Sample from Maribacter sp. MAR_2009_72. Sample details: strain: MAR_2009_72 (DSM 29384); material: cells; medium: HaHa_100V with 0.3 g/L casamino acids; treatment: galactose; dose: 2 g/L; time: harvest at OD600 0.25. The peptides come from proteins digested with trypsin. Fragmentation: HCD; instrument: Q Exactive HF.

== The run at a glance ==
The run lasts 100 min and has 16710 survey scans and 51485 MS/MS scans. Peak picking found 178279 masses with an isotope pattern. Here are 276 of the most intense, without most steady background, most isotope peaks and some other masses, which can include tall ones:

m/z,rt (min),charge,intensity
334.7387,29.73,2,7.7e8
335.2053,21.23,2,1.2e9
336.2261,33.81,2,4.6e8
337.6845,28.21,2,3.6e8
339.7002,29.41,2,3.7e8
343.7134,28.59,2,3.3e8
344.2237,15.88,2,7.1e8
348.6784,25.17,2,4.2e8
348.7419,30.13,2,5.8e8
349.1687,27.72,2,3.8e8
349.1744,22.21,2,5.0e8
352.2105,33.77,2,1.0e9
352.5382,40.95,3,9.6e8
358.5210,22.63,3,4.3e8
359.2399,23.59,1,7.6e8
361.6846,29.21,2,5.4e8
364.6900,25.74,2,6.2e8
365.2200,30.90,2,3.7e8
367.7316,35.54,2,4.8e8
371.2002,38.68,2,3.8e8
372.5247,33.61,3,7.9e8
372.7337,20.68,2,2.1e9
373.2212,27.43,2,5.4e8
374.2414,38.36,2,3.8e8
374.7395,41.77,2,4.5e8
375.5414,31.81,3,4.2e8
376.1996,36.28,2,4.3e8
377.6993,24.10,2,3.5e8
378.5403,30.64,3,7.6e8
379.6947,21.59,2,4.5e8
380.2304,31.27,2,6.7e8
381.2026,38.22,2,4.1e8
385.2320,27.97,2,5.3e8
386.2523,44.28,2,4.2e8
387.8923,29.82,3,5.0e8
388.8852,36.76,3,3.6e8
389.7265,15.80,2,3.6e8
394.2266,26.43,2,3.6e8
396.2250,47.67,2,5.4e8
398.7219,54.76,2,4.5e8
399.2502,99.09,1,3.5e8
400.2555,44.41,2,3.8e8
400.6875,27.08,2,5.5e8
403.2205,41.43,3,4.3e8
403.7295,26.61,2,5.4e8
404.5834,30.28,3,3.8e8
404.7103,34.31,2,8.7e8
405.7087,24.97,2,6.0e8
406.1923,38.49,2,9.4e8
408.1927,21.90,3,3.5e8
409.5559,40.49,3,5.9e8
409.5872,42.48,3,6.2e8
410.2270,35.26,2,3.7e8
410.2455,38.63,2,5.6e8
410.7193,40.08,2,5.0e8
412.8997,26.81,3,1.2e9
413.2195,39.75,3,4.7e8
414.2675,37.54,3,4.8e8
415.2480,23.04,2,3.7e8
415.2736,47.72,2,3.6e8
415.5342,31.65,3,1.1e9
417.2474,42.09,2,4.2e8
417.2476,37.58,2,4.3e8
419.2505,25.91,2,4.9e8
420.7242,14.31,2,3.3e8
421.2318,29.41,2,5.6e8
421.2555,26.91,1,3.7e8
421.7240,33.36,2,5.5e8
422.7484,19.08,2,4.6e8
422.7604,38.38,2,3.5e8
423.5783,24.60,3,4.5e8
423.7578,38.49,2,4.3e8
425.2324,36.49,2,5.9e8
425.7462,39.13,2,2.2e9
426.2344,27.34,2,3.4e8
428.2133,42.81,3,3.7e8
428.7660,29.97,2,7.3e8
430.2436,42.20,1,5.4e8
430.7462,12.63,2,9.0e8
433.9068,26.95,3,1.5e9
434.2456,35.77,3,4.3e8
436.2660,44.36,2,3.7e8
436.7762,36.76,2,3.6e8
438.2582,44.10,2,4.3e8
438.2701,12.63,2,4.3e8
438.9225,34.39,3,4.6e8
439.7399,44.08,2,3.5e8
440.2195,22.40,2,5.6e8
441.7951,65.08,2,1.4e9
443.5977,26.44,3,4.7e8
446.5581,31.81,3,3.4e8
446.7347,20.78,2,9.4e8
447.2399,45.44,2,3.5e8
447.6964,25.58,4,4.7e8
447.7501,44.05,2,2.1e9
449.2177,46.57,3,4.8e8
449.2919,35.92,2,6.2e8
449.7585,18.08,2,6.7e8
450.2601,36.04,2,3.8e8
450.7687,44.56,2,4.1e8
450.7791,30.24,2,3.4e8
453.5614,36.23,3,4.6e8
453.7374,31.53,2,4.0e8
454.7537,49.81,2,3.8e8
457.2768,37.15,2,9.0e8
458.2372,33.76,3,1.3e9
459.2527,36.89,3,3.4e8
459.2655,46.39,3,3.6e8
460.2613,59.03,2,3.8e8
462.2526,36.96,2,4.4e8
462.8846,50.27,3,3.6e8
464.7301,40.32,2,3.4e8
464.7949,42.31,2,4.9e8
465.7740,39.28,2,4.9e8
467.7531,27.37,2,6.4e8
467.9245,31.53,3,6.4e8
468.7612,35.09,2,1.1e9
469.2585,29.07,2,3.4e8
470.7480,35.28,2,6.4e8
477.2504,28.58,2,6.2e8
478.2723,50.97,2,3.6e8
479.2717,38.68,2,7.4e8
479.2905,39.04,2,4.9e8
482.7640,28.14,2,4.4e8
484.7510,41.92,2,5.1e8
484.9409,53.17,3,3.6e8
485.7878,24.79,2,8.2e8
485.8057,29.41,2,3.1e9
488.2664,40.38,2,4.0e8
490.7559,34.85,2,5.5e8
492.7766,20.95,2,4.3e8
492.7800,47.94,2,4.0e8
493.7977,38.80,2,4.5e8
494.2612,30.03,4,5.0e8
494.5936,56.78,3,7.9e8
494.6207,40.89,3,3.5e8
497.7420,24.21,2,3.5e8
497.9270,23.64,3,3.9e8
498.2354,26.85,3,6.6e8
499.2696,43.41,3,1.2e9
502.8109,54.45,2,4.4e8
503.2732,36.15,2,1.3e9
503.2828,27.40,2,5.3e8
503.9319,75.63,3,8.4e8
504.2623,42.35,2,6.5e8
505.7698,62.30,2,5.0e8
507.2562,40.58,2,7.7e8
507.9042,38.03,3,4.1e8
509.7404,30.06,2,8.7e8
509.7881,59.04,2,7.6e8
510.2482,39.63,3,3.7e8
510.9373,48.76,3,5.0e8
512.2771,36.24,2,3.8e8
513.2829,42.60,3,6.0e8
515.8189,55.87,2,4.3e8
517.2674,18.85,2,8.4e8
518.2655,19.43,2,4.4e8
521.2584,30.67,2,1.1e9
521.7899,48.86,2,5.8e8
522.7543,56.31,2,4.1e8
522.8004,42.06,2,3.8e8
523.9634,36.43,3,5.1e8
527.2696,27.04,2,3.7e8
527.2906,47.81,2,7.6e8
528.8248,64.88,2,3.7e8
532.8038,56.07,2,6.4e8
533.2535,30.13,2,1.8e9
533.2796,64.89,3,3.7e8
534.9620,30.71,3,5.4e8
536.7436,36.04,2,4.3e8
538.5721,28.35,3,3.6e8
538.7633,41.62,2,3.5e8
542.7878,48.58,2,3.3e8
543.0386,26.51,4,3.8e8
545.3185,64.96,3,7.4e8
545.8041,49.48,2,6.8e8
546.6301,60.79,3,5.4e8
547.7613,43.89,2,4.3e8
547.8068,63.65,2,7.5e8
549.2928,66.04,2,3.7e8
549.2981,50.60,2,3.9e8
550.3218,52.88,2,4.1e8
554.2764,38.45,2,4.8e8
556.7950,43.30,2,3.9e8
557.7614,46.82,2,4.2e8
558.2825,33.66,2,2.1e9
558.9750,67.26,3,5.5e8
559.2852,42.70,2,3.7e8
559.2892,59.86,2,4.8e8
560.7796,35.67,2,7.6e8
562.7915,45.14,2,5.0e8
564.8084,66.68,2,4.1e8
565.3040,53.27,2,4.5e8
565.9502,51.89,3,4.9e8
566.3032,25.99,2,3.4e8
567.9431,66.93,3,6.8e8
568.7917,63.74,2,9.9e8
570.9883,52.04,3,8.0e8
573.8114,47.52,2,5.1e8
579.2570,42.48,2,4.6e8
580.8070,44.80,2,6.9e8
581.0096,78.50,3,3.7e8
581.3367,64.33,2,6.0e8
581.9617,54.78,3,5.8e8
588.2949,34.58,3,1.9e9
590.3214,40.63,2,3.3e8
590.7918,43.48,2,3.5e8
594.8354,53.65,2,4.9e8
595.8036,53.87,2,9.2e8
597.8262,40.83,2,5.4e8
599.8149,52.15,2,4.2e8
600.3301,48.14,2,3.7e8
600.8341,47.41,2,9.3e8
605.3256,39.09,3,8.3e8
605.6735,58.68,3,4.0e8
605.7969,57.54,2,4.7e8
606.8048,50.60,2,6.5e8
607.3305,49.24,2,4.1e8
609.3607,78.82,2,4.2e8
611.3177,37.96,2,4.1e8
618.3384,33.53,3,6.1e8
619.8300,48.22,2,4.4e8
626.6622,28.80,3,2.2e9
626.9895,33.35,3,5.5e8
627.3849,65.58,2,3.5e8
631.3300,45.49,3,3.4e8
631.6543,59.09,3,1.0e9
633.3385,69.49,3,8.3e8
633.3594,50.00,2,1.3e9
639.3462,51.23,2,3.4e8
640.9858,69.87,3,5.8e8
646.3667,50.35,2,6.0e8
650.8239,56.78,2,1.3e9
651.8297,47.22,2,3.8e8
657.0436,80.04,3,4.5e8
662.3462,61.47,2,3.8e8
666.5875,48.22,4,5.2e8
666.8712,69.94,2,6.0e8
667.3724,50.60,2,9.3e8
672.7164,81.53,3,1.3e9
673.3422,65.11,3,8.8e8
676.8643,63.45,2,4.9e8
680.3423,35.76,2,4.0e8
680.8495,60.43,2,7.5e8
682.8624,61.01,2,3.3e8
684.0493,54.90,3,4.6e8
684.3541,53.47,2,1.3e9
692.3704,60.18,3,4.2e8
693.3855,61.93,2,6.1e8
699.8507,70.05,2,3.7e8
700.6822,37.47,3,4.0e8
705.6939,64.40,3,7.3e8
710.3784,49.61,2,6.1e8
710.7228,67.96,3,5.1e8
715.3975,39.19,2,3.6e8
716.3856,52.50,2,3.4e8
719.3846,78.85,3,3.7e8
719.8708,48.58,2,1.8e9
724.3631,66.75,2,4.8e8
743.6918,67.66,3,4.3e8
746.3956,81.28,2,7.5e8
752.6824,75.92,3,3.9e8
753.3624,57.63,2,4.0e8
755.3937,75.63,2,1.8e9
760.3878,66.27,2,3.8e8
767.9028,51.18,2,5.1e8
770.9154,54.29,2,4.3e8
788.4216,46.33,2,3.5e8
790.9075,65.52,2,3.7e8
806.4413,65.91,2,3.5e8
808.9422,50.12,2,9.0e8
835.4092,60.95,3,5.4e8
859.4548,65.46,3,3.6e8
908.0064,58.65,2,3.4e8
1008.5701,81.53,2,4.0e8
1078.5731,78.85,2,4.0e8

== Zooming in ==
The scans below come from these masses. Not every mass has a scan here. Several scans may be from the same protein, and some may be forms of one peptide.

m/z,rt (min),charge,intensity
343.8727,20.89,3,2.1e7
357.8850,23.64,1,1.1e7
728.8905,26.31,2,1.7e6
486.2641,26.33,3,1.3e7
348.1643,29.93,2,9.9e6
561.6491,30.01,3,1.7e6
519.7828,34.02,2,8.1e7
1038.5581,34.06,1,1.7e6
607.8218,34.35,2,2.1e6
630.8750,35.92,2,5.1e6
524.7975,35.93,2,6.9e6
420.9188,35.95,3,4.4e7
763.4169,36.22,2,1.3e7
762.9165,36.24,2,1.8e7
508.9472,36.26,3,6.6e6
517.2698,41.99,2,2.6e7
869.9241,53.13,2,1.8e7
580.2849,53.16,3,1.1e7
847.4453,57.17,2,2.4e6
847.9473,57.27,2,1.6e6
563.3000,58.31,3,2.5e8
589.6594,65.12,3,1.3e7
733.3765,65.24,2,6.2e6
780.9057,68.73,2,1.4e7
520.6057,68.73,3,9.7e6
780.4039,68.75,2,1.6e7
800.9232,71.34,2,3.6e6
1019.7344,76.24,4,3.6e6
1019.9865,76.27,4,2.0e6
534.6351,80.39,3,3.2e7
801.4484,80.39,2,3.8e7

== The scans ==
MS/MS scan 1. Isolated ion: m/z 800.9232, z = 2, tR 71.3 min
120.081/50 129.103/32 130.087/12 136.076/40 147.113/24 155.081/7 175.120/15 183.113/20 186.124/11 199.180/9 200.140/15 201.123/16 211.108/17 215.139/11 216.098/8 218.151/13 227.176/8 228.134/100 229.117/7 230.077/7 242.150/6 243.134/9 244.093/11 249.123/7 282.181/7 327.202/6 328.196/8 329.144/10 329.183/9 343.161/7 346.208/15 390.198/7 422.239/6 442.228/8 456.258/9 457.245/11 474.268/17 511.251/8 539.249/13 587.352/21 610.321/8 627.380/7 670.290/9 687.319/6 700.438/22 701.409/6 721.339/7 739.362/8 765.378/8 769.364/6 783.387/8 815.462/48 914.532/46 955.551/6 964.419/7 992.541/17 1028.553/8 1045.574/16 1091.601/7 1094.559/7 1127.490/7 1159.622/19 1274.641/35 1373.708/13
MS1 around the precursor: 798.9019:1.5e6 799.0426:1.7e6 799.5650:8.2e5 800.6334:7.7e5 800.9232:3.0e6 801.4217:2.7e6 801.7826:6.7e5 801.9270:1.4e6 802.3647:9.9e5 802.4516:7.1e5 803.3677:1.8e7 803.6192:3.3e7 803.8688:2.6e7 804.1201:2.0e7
Peak labels:
mz,ion
147.113,y1
218.151,y2
346.208,y3
474.268,y4
587.352,y5
700.438,y6
815.462,y7
914.532,y8
1045.574,y9
1159.622,y10
1274.641,y11
1373.708,y12
228.134,b2
327.202,b3
442.228,b4
687.319,b6
129.103,y1-18
130.087,y1-17
201.123,y2-17
328.196,y3-18
329.183,y3-17
456.258,y4-18
457.245,y4-17
1028.553,y9-17
211.108,b2-17
539.249,b5-17
670.290,b6-17
769.364,b7-17
200.140,a2
199.180,internal-LL-28
227.176,internal-LL
229.117,internal-DL
230.077,internal-DN
242.150,internal-LQ
329.144,internal-NVD
What it could be:
1) LNVDNMVDLLQQAK (confident, 99%)

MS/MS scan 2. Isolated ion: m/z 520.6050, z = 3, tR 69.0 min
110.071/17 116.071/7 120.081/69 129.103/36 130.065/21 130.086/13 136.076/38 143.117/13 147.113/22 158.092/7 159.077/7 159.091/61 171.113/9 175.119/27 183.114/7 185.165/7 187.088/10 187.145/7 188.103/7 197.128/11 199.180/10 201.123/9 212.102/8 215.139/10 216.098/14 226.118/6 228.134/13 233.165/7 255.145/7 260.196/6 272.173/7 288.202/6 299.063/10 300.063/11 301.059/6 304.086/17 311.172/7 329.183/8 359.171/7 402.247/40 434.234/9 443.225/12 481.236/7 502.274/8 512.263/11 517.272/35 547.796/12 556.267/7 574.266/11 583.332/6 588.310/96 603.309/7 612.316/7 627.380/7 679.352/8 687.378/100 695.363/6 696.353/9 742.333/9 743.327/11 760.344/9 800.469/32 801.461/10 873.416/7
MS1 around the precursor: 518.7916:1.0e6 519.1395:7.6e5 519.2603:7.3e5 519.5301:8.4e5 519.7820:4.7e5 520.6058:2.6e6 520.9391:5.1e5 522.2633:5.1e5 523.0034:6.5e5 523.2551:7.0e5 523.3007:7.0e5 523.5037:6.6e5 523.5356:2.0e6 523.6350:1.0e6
Peak labels:
mz,ion
175.119,y1
288.202,y2
402.247,y3
517.272,y4
588.310,y5
687.378,y6
800.469,y7
216.098,b2
329.183,b3
443.225,b4
574.266,b5
760.344,b6
158.092,y1-17
311.172,b3-18
742.333,b6-18
188.103,a2
143.117,internal-VA-28
171.113,internal-VA
187.145,internal-TL-28
197.128,internal-TL-18
215.139,internal-TL
228.134,internal-LN
159.091,immonium W
What it could be:
1) NTLNMWIVADNLR (confident, 99%)

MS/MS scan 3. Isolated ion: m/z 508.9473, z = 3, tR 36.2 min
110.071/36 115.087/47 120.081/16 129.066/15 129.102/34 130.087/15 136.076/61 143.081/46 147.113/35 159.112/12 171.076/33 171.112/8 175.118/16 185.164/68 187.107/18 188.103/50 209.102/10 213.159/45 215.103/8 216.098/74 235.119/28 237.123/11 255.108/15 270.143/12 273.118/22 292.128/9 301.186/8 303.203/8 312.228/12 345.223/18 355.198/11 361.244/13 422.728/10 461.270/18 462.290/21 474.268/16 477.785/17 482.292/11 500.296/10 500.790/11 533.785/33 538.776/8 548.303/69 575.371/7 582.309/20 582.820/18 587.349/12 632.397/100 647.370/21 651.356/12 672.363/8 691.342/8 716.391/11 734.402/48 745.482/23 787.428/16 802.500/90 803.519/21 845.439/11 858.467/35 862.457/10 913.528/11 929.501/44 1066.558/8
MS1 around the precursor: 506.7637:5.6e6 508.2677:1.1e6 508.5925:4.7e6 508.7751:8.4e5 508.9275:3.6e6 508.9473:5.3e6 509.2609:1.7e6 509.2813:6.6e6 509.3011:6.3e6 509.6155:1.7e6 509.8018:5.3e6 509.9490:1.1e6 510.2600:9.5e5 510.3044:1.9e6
Peak labels:
mz,ion
147.113,y1
303.203,y3
461.270,y5
548.303,y6
647.370,y7
734.402,y8
862.457,y9
213.159,b2
312.228,b3
129.102,y1-18
130.087,y1-17
716.391,y8-18
845.439,y9-17
422.728,y9-18^2+
482.292,b5-18
185.164,a2
216.098,internal-GTG
136.076,immonium Y
What it could be:
1) VIVSTYQSVSGTGVK (confident, 99%)
Another precursor seems to contribute: AAMSPHAAAELEGIR, charge 3, m/z 508.59; its peaks: b2 143.081, y1 175.118, y3 345.223, y4 474.268, y5 587.349, y7 787.428, y8 858.467, y9 929.501, y10 1066.558

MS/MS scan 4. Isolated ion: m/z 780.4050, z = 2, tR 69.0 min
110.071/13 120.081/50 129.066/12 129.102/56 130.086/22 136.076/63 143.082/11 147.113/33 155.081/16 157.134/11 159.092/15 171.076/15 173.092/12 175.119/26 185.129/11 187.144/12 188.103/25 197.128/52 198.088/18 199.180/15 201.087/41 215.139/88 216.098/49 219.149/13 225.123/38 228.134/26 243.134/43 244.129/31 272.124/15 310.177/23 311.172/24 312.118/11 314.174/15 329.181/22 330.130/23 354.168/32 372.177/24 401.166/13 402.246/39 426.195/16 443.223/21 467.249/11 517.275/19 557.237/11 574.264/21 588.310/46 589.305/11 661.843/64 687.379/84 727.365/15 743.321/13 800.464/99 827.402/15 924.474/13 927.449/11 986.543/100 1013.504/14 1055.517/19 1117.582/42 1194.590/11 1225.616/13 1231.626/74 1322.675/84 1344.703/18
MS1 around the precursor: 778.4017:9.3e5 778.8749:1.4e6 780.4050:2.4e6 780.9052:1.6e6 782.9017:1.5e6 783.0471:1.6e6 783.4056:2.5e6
The same neutral mass as scan 2, at another charge and at about the same time. The peaks in common include that scan's b4, b5, y1, y3, y4, y5, y6 and y7.
Peak labels:
mz,ion
175.119,y1
402.246,y3
517.275,y4
588.310,y5
687.379,y6
800.464,y7
986.543,y8
1117.582,y9
1231.626,y10
1344.703,y11
216.098,b2
329.181,b3
443.223,b4
574.264,b5
198.088,b2-18
311.172,b3-18
426.195,b4-17
557.237,b5-17
743.321,b6-17
188.103,a2
187.144,internal-TL-28
197.128,internal-TL-18
215.139,internal-TL
228.134,internal-LN
159.092,immonium W
What it could be:
1) NTLNMWIVADNLR (confident, 99%)

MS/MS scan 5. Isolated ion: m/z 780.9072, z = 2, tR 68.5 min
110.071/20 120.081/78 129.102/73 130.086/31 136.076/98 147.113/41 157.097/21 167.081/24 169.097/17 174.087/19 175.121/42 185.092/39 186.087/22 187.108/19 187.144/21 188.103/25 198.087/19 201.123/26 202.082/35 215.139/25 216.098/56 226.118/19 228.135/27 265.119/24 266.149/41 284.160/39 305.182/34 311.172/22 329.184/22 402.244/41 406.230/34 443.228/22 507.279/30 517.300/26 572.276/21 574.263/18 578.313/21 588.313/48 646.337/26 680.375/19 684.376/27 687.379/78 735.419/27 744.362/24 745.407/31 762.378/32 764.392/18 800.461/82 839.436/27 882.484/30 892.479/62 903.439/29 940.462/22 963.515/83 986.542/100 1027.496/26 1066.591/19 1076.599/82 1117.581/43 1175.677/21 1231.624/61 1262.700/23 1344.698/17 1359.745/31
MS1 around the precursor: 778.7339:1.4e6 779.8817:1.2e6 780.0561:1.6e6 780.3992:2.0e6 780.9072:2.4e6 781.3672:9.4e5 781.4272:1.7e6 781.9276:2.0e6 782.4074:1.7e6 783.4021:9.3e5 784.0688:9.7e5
Peak labels:
mz,ion
175.121,y1
402.244,y3
588.313,y5
687.379,y6
800.461,y7
986.542,y8
1117.581,y9
1231.624,y10
1344.698,y11
216.098,b2
329.184,b3
443.228,b4
574.263,b5
198.087,b2-18
311.172,b3-18
188.103,a2
What it could be:
1) NTLNMWIVADNLR isolated at M+1 (confident, 99%)

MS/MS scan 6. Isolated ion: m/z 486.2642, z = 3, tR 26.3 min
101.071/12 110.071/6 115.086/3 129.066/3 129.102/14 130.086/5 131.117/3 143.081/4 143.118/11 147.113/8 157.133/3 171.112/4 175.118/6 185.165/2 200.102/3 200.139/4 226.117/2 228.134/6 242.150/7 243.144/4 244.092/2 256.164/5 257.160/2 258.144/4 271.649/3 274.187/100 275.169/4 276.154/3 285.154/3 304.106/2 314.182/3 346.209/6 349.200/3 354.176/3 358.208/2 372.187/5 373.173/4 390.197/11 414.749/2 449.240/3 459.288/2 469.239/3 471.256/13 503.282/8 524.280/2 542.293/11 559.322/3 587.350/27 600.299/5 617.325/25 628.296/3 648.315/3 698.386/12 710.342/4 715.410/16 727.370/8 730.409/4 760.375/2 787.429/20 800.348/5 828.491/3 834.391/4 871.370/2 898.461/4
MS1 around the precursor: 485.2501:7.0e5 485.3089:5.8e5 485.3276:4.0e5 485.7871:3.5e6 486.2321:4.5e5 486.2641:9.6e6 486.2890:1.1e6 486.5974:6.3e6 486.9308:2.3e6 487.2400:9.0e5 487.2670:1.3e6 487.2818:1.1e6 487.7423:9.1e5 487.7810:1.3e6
Peak labels:
mz,ion
147.113,y1
276.154,y2
390.197,y3
503.282,y4
617.325,y5
730.409,y6
787.429,y7
243.144,b2
372.187,b3
471.256,b4
542.293,b5
271.649,b5^2+
727.370,b7
129.102,y1-18
130.086,y1-17
258.144,y2-18
373.173,y3-17
600.299,y5-17
898.461,y8-17
449.240,y8-18^2+
226.117,b2-17
354.176,b3-18
524.280,b5-18
710.342,b7-17
469.239,b9-17^2+
285.154,internal-GLN
101.071,immonium Q
What it could be:
1) NKEVAQGLNLNEK (confident, 99%)
Another precursor seems to contribute: AAIQGAIAGAK, charge 2, m/z 485.79; its peaks: b2 143.081, b3 256.164, y3 275.169, y4 346.209, y7 587.350, y8 715.410, y9 828.491

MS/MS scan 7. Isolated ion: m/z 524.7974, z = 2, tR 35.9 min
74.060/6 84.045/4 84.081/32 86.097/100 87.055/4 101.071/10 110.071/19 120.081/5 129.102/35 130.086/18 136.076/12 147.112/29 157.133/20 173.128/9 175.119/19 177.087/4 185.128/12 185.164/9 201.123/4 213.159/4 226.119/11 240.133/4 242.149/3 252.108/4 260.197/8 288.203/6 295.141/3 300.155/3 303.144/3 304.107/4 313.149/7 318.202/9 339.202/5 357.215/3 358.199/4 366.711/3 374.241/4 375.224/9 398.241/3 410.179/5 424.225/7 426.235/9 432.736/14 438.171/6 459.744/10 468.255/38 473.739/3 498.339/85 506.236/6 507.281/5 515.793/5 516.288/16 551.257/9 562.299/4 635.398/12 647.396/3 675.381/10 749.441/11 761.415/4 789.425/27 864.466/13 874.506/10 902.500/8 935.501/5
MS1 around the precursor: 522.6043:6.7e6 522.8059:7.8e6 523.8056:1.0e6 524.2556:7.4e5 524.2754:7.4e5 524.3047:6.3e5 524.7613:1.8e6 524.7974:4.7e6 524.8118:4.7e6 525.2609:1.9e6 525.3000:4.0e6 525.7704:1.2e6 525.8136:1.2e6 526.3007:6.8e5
Peak labels:
mz,ion
175.119,y1
288.203,y2
498.339,y4
635.398,y5
318.202,y5^2+
749.441,y6
375.224,y6^2+
864.466,y7
432.736,y7^2+
935.501,y8
468.255,y8^2+
185.128,b2
300.155,b3
551.257,b5
366.711,y6-17^2+
424.225,y7-17^2+
459.744,y8-17^2+
157.133,a2
515.793,p-18^2+
516.288,p-17^2+
252.108,internal-NH
438.171,internal-ADNH
86.097,immonium L/I
87.055,immonium N
110.071,immonium H
What it could be:
1) IADNHPIIR (confident, 99%)

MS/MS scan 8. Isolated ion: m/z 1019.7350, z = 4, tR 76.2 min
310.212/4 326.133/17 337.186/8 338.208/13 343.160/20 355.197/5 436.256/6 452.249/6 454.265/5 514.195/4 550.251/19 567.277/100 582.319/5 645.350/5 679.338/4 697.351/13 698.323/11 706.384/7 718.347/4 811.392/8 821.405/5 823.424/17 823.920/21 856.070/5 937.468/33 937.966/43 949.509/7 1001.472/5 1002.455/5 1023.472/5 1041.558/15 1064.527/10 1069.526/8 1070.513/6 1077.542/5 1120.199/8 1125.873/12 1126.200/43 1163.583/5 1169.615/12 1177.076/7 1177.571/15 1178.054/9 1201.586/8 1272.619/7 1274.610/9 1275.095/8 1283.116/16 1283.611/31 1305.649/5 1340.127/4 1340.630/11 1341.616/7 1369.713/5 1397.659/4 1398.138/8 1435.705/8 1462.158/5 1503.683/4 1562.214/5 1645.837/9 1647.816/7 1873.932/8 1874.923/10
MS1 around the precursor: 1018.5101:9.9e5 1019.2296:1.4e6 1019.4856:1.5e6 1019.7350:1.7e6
Peak labels:
mz,ion
706.384,y6
821.405,y7
949.509,y8
1064.527,y9
1201.586,y10
1272.619,y11
1435.705,y12
718.347,y12^2+
1645.837,y14
823.424,y14^2+
1873.932,y16
937.468,y16^2+
1069.526,y18^2+
1177.076,y20^2+
1283.116,y22^2+
1340.127,y23^2+
1397.659,y24^2+
1274.610,y22-17^2+
338.208,b3-17
452.249,b4-17
567.277,b5-17
343.160,internal-LND
823.920,y14^2+ isotope
937.966,y16^2+ isotope
1177.571,y20^2+ isotope
1283.611,y22^2+ isotope
1340.630,y23^2+ isotope
1874.923,y16 isotope
What it could be:
1) QILNDTP(ox)GVTVQDNPDTNTYPMPIYAHDKDEVFVGR (probable, 90%)

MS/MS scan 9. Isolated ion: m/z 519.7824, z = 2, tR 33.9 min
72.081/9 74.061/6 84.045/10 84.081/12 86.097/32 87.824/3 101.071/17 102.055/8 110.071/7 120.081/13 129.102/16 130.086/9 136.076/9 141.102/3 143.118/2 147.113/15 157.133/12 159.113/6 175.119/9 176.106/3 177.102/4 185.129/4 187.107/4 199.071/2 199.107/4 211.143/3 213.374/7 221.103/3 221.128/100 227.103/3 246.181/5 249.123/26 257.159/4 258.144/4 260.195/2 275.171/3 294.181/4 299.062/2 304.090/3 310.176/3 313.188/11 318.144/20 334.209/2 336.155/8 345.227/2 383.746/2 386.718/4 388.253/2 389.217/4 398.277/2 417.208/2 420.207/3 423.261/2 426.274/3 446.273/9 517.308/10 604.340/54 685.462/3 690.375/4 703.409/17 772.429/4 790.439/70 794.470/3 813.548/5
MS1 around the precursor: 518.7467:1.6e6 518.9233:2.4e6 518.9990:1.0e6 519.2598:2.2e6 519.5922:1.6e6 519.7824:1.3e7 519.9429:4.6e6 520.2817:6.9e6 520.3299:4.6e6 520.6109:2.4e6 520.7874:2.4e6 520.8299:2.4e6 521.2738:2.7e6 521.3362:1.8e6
Peak labels:
mz,ion
175.119,y1
345.227,y3
446.273,y4
517.308,y5
604.340,y6
703.409,y7
790.439,y8
249.123,b2
336.155,b3
257.159,y2-17
772.429,y8-18
386.718,y8-18^2+
318.144,b3-18
417.208,b4-18
74.061,a1
221.128,a2
159.113,internal-SV-28
187.107,internal-SV
258.144,internal-VSA
72.081,immonium V
120.081,immonium F
What it could be:
1) TFSVSATAVR (confident, 99%)

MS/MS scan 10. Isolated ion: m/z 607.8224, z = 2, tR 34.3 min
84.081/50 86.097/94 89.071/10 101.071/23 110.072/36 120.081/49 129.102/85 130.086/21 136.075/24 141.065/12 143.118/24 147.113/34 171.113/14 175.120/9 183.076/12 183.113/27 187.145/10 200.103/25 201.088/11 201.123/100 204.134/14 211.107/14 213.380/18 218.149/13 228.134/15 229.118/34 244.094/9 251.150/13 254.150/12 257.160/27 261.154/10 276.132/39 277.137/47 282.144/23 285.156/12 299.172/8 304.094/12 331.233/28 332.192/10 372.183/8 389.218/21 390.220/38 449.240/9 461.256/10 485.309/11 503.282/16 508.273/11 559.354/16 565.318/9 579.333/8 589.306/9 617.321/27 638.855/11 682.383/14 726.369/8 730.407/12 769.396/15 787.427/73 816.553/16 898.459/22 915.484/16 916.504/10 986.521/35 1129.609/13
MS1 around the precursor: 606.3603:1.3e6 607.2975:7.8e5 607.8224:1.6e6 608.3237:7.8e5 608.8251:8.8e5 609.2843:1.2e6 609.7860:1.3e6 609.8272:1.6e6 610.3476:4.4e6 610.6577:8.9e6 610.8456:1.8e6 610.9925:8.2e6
Against scan 6, this peptide measures about 242.14 Da lighter. The peaks in common include that scan's y1, y4, y5, y6 and y7. Moved by the same mass: scan 6's b4 to 229.118 (b2 here).
Peak labels:
mz,ion
147.113,y1
503.282,y4
617.321,y5
730.407,y6
787.427,y7
915.484,y8
986.521,y9
229.118,b2
129.102,y1-18
130.086,y1-17
372.183,y3-18
898.459,y8-17
449.240,y8-18^2+
211.107,b2-18
282.144,b3-18
201.123,a2
285.156,internal-GLN
299.172,internal-VAQ
84.081,immonium K-17
86.097,immonium L/I
101.071,immonium Q
What it could be:
1) EVAQGLNLNEK (confident, 98%)

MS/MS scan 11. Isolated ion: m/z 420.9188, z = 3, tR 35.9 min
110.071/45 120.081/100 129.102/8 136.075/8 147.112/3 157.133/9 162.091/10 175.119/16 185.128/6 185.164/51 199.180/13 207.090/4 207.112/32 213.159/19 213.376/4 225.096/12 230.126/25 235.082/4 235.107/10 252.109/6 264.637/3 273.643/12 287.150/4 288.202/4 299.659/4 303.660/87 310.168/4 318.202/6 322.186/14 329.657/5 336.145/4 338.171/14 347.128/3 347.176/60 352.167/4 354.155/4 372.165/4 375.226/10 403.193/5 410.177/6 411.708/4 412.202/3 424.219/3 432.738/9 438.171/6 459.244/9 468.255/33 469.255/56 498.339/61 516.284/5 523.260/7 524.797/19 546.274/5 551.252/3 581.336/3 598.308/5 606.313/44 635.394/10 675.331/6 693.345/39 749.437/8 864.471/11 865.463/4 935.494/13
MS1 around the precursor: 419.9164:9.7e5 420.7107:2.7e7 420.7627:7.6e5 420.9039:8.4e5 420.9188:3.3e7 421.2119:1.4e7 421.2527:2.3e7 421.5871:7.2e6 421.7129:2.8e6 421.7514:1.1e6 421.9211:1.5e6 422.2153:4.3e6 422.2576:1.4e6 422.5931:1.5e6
Against scan 7, the neutral mass is about 212.15 Da heavier. The two peak together, so the shorter may have broken off the longer in the ion source. Shared peaks include scan 7's y5, y5^2+, y6, y6^2+, y7, y7^2+, y8 and y8^2+.
Peak labels:
mz,ion
175.119,y1
288.202,y2
498.339,y4
635.394,y5
318.202,y5^2+
749.437,y6
375.226,y6^2+
864.471,y7
432.738,y7^2+
935.494,y8
468.255,y8^2+
524.797,y9^2+
581.336,y10^2+
213.159,b2
424.219,y7-17^2+
459.244,y8-18^2+
516.284,y9-17^2+
185.164,a2
438.171,internal-ADNH
110.071,immonium H
What it could be:
1) VLIADNHPIIR (confident, 99%)

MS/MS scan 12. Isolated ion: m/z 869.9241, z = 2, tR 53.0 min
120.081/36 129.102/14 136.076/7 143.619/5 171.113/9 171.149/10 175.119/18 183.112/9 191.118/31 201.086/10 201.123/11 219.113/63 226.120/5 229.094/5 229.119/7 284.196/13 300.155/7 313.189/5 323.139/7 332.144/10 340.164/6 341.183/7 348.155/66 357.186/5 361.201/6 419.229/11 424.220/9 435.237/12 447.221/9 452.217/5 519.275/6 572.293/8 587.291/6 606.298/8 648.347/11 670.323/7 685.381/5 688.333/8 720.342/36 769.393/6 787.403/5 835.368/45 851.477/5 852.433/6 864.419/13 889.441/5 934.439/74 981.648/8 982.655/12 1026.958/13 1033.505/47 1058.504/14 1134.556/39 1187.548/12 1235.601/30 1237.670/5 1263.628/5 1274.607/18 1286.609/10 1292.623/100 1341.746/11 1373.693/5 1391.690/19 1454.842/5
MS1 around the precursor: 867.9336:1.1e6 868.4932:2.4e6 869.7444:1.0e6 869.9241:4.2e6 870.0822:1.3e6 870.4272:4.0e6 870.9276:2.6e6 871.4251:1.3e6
Peak labels:
mz,ion
175.119,y1
361.201,y2
606.298,y5
720.342,y6
835.368,y7
934.439,y8
1033.505,y9
1134.556,y10
1235.601,y11
1292.623,y12
1391.690,y13
219.113,b2
348.155,b3
447.221,b4
1274.607,y12-18
1373.693,y13-18
688.333,b7-18
787.403,b8-18
191.118,a2
419.229,a4
183.112,internal-TV-18
201.086,internal-AE
201.123,internal-TV
229.119,internal-EV
300.155,internal-AEV
120.081,immonium F
What it could be:
1) FAEVGTTVVDNSSAWR (confident, 99%)

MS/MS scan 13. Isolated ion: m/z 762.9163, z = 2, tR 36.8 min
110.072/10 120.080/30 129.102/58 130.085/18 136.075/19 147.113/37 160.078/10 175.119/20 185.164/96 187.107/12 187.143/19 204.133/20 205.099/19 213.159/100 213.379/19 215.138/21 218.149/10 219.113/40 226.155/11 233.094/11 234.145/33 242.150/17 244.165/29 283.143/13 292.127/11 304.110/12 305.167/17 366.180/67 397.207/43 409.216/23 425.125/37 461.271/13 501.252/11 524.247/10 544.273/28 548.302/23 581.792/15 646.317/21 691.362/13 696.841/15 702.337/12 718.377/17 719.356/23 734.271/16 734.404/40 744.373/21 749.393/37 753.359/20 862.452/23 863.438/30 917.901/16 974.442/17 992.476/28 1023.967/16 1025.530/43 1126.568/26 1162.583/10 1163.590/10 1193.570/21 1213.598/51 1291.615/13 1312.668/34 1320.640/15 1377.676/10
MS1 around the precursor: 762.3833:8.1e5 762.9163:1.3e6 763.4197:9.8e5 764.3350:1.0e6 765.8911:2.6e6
Same neutral mass as scan 3, at another charge. Shared peaks include scan 3's b2, y1, y5, y6, y8 and y9.
Peak labels:
mz,ion
147.113,y1
461.271,y5
548.302,y6
734.404,y8
862.452,y9
1025.530,y10
1126.568,y11
1213.598,y12
1312.668,y13
213.159,b2
129.102,y1-18
130.085,y1-17
185.164,a2
136.075,immonium Y
What it could be:
1) VIVSTYQSVSGTGVK (confident, 99%)

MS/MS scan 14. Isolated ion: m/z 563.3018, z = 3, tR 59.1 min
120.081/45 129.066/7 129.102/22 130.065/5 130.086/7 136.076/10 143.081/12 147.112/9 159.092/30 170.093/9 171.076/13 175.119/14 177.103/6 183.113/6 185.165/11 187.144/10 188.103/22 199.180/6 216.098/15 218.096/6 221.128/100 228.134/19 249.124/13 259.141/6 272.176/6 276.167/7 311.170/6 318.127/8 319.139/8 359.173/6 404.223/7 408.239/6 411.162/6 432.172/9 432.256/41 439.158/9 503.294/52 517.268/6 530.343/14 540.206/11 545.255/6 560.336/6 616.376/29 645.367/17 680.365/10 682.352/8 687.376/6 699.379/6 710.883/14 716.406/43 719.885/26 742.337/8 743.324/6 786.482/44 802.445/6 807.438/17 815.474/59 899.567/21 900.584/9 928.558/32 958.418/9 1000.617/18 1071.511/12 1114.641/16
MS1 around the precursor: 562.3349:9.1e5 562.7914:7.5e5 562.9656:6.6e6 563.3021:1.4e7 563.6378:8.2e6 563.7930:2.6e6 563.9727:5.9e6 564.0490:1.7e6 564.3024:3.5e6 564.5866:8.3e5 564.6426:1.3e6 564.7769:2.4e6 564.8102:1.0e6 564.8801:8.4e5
Compared with scan 4, this peptide measures about 128.09 Da heavier. Shared peaks include scan 4's b2. Shifted by that mass: scan 4's y3 to 530.343 (y4 here), y4 to 645.367 (y5 here), y5 to 716.406 (y6 here), y6 to 815.474 (y7 here), y7 to 928.558 (y8 here).
Peak labels:
mz,ion
147.112,y1
530.343,y4
645.367,y5
716.406,y6
815.474,y7
408.239,y7^2+
928.558,y8
1114.641,y9
680.365,y11^2+
216.098,b2
129.102,y1-18
130.086,y1-17
699.379,y6-17
311.170,b3-18
742.337,b6-18
743.324,b6-17
188.103,a2
359.173,internal-LNM
432.172,internal-NMW
545.255,internal-LNMW
159.092,immonium W
What it could be:
1) NTLNMWIVADNLRK (confident, 99%)
Another precursor seems to contribute: TFGEDHTIGLLAGVTR, charge 3, m/z 562.97; its peaks: y1 175.119, b2 249.124, y2 276.167, y4 432.256, y5 503.294, y6 616.376, y8 786.482, y9 899.567, y10 1000.617, b10 1071.511

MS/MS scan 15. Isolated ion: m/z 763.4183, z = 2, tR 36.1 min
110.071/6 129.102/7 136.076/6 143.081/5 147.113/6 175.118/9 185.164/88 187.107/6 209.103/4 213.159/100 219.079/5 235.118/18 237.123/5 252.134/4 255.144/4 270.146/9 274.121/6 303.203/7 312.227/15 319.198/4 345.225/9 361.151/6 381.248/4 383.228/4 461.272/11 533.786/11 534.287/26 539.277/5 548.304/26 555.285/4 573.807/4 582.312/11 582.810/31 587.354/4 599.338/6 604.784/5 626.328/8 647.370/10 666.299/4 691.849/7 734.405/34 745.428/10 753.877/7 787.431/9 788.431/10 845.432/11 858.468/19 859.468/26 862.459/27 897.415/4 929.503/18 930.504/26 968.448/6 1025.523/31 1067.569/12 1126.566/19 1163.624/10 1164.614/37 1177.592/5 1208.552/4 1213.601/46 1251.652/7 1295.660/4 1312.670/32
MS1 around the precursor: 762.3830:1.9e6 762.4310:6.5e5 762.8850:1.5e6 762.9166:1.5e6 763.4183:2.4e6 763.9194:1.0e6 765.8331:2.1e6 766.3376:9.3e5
Peak labels:
mz,ion
147.113,y1
303.203,y3
461.272,y5
548.304,y6
647.370,y7
734.405,y8
862.459,y9
1025.523,y10
1126.566,y11
1213.601,y12
1312.670,y13
213.159,b2
312.227,b3
129.102,y1-18
845.432,y9-17
381.248,b4-18
185.164,a2
187.107,internal-VS
136.076,immonium Y
What it could be:
1) VIVSTYQSVSGTGVK isolated at M+1 (confident, 99%)

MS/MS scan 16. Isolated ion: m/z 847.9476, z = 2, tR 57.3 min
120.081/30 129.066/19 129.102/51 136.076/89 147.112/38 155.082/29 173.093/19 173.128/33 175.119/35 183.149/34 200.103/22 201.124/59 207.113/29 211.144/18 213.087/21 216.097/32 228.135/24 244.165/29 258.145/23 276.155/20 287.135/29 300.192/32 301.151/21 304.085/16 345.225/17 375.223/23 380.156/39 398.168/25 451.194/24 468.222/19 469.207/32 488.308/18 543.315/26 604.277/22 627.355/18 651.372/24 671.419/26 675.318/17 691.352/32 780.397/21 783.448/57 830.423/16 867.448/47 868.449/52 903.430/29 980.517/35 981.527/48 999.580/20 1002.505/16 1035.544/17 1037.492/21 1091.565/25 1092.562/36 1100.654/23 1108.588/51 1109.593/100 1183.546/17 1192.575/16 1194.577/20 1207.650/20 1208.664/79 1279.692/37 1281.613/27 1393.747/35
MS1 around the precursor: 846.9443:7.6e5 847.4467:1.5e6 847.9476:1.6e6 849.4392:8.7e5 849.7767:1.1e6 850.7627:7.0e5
Peak labels:
mz,ion
147.112,y1
276.155,y2
375.223,y3
488.308,y4
651.372,y5
867.448,y7
1108.588,y9
1207.650,y10
129.066,b2
200.103,b3
301.151,b4
129.102,y1-18
258.145,y2-18
1091.565,y9-17
398.168,b5-17
468.222,b6-18
469.207,b6-17
287.135,internal-ATN
136.076,immonium Y
868.449,y7 isotope
1092.562,y9-17 isotope
1109.593,y9 isotope
1208.664,y10 isotope
What it could be:
1) GAATNAVQISEYLVEK isolated at M+2 (confident, 99%)

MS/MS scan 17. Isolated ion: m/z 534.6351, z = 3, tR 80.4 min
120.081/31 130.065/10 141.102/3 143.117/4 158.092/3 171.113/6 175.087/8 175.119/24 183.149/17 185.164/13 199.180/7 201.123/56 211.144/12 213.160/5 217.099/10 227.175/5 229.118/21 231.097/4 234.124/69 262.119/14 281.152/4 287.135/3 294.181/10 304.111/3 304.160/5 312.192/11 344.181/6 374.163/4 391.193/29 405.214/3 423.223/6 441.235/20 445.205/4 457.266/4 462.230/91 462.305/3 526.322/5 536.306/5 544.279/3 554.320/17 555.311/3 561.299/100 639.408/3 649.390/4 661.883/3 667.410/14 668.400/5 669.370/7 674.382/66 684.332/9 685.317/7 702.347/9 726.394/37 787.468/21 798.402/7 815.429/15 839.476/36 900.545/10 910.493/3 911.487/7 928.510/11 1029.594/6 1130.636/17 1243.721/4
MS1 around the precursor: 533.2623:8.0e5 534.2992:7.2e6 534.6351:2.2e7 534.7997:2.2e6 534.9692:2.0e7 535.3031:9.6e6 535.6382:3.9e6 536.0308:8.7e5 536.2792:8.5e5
Peak labels:
mz,ion
175.119,y1
304.160,y2
391.193,y3
462.230,y4
561.299,y5
281.152,y5^2+
674.382,y6
787.468,y7
900.545,y8
1029.594,y9
1130.636,y10
1243.721,y11
262.119,b2
702.347,b6
815.429,b7
928.510,b8
158.092,y1-17
287.135,y2-17
374.163,y3-17
445.205,y4-17
661.883,y12-18^2+
684.332,b6-18
685.317,b6-17
798.402,b7-17
911.487,b8-17
234.124,a2
143.117,internal-VA-28
171.113,internal-VA
183.149,internal-PL-28
185.164,internal-LV-28
199.180,internal-LL-28
211.144,internal-PL
213.160,internal-LV
227.175,internal-LL
231.097,internal-TE
294.181,internal-PLT-18
312.192,internal-PLT
344.181,internal-LTE
441.235,internal-PLTE
457.266,internal-LTEL
554.320,internal-PLTEL
120.081,immonium F
What it could be:
1) NFPLTELLLVASER (confident, 99%)

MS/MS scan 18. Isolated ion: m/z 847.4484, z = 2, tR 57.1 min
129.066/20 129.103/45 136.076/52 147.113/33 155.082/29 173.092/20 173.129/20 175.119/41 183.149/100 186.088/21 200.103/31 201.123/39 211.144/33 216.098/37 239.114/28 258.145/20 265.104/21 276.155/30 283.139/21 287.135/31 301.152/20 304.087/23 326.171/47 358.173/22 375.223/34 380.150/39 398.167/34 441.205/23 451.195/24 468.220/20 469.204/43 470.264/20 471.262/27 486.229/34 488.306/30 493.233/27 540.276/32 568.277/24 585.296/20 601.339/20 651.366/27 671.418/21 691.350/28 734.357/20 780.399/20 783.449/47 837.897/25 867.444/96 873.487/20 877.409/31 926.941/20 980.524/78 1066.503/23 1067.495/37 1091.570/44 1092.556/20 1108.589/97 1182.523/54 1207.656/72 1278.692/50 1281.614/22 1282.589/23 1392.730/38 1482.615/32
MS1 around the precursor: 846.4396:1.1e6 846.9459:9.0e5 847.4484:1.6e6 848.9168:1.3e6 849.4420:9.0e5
Peak labels:
mz,ion
147.113,y1
276.155,y2
375.223,y3
488.306,y4
651.366,y5
867.444,y7
980.524,y8
1108.589,y9
1207.656,y10
1278.692,y11
1392.730,y12
129.066,b2
200.103,b3
301.152,b4
486.229,b6
585.296,b7
129.103,y1-18
258.145,y2-18
1091.570,y9-17
283.139,b4-18
398.167,b5-17
468.220,b6-18
469.204,b6-17
568.277,b7-17
155.082,internal-AT-18
173.092,internal-AT
173.129,internal-IS-28
186.088,internal-NA
201.123,internal-IS
216.098,internal-TN
287.135,internal-ATN
358.173,internal-AATN
136.076,immonium Y
What it could be:
1) GAATNAVQISEYLVEK isolated at M+1 (confident, 99%)

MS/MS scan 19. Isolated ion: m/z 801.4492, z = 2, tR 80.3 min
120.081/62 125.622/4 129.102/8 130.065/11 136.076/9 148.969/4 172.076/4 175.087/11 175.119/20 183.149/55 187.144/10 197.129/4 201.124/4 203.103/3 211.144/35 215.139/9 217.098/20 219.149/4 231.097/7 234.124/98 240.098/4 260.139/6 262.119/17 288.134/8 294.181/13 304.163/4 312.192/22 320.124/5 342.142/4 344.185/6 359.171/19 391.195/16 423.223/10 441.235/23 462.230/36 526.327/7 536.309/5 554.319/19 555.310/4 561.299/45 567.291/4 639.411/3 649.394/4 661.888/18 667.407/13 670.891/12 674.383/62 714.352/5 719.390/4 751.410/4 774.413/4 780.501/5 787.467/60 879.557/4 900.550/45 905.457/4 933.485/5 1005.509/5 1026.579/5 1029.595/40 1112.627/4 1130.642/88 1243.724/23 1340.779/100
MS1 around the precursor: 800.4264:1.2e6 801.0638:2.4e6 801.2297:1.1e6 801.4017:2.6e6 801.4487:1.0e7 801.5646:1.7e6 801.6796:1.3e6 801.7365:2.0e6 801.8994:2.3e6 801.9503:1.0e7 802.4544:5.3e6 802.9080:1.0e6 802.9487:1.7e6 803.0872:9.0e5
Same neutral mass as scan 17, at another charge and at about the same time. The peaks in common include scan 17's y4, y5, y6, y7, y8, y9, y10 and y11.
Peak labels:
mz,ion
175.119,y1
304.163,y2
391.195,y3
462.230,y4
561.299,y5
674.383,y6
787.467,y7
900.550,y8
1029.595,y9
1130.642,y10
1243.724,y11
1340.779,y12
670.891,y12^2+
262.119,b2
359.171,b3
1112.627,y10-18
661.888,y12-18^2+
342.142,b3-17
234.124,a2
183.149,internal-PL-28
187.144,internal-LT-28
197.129,internal-LT-18
203.103,internal-TE-28
211.144,internal-PL
215.139,internal-LT
231.097,internal-TE
294.181,internal-PLT-18
312.192,internal-PLT
441.235,internal-PLTE
554.319,internal-PLTEL
667.407,internal-PLTELL
120.081,immonium F
What it could be:
1) NFPLTELLLVASER (confident, 99%)

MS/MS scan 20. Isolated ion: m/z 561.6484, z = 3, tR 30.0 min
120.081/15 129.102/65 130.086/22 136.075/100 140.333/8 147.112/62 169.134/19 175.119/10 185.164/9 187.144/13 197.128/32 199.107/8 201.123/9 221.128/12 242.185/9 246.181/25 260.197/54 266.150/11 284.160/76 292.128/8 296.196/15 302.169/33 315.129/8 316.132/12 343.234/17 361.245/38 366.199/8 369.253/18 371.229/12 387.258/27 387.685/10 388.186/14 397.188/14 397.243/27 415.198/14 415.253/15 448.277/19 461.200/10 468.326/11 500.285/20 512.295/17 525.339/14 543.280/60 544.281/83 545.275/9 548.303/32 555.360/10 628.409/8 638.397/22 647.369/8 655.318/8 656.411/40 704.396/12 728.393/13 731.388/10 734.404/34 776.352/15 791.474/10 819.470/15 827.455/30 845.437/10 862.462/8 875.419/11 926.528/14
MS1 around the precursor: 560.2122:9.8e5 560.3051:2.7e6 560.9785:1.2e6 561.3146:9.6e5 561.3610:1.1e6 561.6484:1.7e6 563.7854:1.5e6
Peak labels:
mz,ion
147.112,y1
246.181,y2
548.303,y6
647.369,y7
734.404,y8
862.462,y9
468.326,b4
555.360,b5
656.411,b6
819.470,b7
129.102,y1-18
130.086,y1-17
845.437,y9-17
120.081,b2-17^2+
638.397,b6-18
628.409,a6
791.474,a7
136.075,immonium Y
What it could be:
1) RVIVSTYQSVSGTGVK isolated at M+2 (confident, 99%)

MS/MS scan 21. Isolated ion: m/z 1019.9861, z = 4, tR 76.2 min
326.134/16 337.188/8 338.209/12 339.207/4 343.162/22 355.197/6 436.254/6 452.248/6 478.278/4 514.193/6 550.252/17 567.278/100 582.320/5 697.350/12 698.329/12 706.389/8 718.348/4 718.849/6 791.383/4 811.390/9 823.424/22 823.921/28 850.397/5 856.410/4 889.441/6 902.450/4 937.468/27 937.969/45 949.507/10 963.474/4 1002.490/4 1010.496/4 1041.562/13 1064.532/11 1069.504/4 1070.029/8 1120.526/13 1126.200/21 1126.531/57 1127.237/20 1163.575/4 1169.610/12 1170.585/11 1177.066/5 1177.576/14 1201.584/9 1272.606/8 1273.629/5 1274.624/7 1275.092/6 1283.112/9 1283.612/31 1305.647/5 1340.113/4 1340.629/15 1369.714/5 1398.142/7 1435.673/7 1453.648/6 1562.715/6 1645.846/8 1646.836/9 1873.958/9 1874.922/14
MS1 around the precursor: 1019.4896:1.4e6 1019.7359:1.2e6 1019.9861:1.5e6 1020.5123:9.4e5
Peak labels:
mz,ion
478.278,y4
706.389,y6
949.507,y8
1064.532,y9
1201.584,y10
1435.673,y12
718.348,y12^2+
1645.846,y14
823.424,y14^2+
1873.958,y16
937.468,y16^2+
1069.504,y18^2+
1126.531,y19^2+
1177.066,y20^2+
1283.112,y22^2+
1340.113,y23^2+
1010.496,y17-17^2+
338.209,b3-17
452.248,b4-17
567.278,b5-17
343.162,internal-LND
718.849,y12^2+ isotope
823.921,y14^2+ isotope
937.969,y16^2+ isotope
1177.576,y20^2+ isotope
1283.612,y22^2+ isotope
1646.836,y14 isotope
What it could be:
1) QILNDTP(ox)GVTVQDNPDTNTYPMPIYAHDKDEVFVGR isolated at M+1 (probable, 85%)

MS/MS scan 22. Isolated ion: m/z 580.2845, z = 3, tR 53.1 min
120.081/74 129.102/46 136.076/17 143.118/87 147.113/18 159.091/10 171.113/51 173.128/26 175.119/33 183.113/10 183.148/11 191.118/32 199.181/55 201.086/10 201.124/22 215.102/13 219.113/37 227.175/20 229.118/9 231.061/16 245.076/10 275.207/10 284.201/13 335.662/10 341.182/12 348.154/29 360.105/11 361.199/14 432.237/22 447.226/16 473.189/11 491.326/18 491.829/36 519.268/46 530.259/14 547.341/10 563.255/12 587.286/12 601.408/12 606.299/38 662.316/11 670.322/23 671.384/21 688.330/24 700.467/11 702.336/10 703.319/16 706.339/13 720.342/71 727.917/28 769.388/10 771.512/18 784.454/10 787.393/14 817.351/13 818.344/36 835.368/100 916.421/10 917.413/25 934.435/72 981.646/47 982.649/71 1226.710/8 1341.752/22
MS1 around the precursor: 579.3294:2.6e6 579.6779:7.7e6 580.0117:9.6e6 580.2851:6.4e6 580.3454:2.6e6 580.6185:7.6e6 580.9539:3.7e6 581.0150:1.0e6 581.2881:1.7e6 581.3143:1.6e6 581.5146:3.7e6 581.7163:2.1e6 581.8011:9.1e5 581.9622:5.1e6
Same neutral mass as scan 12, at another charge and at about the same time. Recurring here: that scan's b3, b4, y1, y2, y5, y6, y7 and y8.
Peak labels:
mz,ion
175.119,y1
361.199,y2
432.237,y3
519.268,y4
606.299,y5
720.342,y6
835.368,y7
934.435,y8
219.113,b2
348.154,b3
447.226,b4
706.339,b7
702.336,y6-18
703.319,y6-17
817.351,y7-18
818.344,y7-17
916.421,y8-18
917.413,y8-17
587.286,b6-18
688.330,b7-18
787.393,b8-18
191.118,a2
173.128,internal-TV-28
183.113,internal-TV-18
201.086,internal-AE
201.124,internal-TV
215.102,internal-VD
229.118,internal-EV
120.081,immonium F
159.091,immonium W
What it could be:
1) FAEVGTTVVDNSSAWR (confident, 99%)

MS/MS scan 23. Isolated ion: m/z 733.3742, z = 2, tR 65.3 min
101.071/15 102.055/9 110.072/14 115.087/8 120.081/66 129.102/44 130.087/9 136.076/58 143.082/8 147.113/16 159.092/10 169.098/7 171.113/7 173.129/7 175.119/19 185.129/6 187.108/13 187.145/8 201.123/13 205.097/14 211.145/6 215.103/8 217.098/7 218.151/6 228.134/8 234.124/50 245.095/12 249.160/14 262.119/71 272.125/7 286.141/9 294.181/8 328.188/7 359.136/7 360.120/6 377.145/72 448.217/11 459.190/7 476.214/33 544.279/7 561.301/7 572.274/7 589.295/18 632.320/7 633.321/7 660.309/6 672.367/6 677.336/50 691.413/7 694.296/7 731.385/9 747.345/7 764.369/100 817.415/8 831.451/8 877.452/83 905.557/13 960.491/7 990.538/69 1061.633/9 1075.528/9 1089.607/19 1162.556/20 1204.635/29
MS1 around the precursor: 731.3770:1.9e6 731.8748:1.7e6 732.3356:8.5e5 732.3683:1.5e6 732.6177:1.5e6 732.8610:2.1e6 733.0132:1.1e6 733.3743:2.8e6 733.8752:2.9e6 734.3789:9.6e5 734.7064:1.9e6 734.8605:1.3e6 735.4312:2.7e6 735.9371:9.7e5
Peak labels:
mz,ion
175.119,y1
677.336,y6
764.369,y7
877.452,y8
990.538,y9
1089.607,y10
1204.635,y11
262.119,b2
377.145,b3
476.214,b4
589.295,b5
660.309,y6-17
747.345,y7-17
245.095,b2-17
359.136,b3-18
360.120,b3-17
459.190,b4-17
572.274,b5-17
234.124,a2
448.217,a4
561.301,a5
173.129,internal-IS-28
187.108,internal-DV-28
201.123,internal-IS
205.097,internal-FG
215.103,internal-DV
272.125,internal-SPS
328.188,internal-DVL
120.081,immonium F
What it could be:
1) NFDVLISPSFGNR (confident, 99%)

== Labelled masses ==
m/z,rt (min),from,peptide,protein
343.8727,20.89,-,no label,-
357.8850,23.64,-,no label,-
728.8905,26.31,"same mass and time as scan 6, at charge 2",NKEVAQGLNLNEK,DNA-binding response regulator (A0A223V6U3)
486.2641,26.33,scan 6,NKEVAQGLNLNEK,DNA-binding response regulator (A0A223V6U3)
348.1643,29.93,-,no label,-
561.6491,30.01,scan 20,RVIVSTYQSVSGTGVK isolated at M+2,a variant or close relative of asd
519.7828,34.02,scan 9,TFSVSATAVR,asd
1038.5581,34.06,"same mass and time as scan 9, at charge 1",TFSVSATAVR,asd
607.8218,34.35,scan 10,EVAQGLNLNEK,DNA-binding response regulator (A0A223V6U3)
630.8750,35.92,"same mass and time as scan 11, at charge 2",VLIADNHPIIR,DNA-binding response regulator (A0A223V6U3)
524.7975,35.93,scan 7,IADNHPIIR,DNA-binding response regulator (A0A223V6U3)
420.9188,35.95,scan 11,VLIADNHPIIR,DNA-binding response regulator (A0A223V6U3)
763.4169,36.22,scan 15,VIVSTYQSVSGTGVK isolated at M+1,a variant or close relative of asd
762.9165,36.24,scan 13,VIVSTYQSVSGTGVK,a variant or close relative of asd
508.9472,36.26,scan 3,VIVSTYQSVSGTGVK,a variant or close relative of asd
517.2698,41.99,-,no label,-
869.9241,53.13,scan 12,FAEVGTTVVDNSSAWR,asd
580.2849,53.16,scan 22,FAEVGTTVVDNSSAWR,asd
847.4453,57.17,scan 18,GAATNAVQISEYLVEK isolated at M+1,asd
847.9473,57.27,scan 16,GAATNAVQISEYLVEK isolated at M+2,asd
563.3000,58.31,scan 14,NTLNMWIVADNLRK,asd
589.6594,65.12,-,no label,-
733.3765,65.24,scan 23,NFDVLISPSFGNR,-
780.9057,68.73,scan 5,NTLNMWIVADNLR isolated at M+1,asd
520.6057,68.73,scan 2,NTLNMWIVADNLR,asd
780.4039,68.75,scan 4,NTLNMWIVADNLR,asd
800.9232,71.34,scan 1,LNVDNMVDLLQQAK,DNA-binding response regulator (A0A223V6U3)
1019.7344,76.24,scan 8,QILNDTP(ox)GVTVQDNPDTNTYPMPIYAHDKDEVFVGR,a variant or close relative of asd
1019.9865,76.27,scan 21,QILNDTP(ox)GVTVQDNPDTNTYPMPIYAHDKDEVFVGR isolated at M+1,a variant or close relative of asd
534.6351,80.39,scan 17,NFPLTELLLVASER,asd
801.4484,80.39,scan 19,NFPLTELLLVASER,asd

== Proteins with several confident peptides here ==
- Scans 1, 6, 7, 10 and 11: 5 peptides of DNA-binding response regulator (CJ263_13440, A0A223V6U3, Maribacter cobaltidurans). These scans cover residues 4-14, 166-178 and 191-204 of its 209 residues.
- Scans 2, 3, 4, 5, 8, 9, 12, 13, 14, 15, 16, 17, 18, 19, 20, 21 and 22: 9 peptides of Aspartate-semialdehyde dehydrogenase (asd, A0A1H4KQI1, Maribacter dokdonensis) or of its close relatives.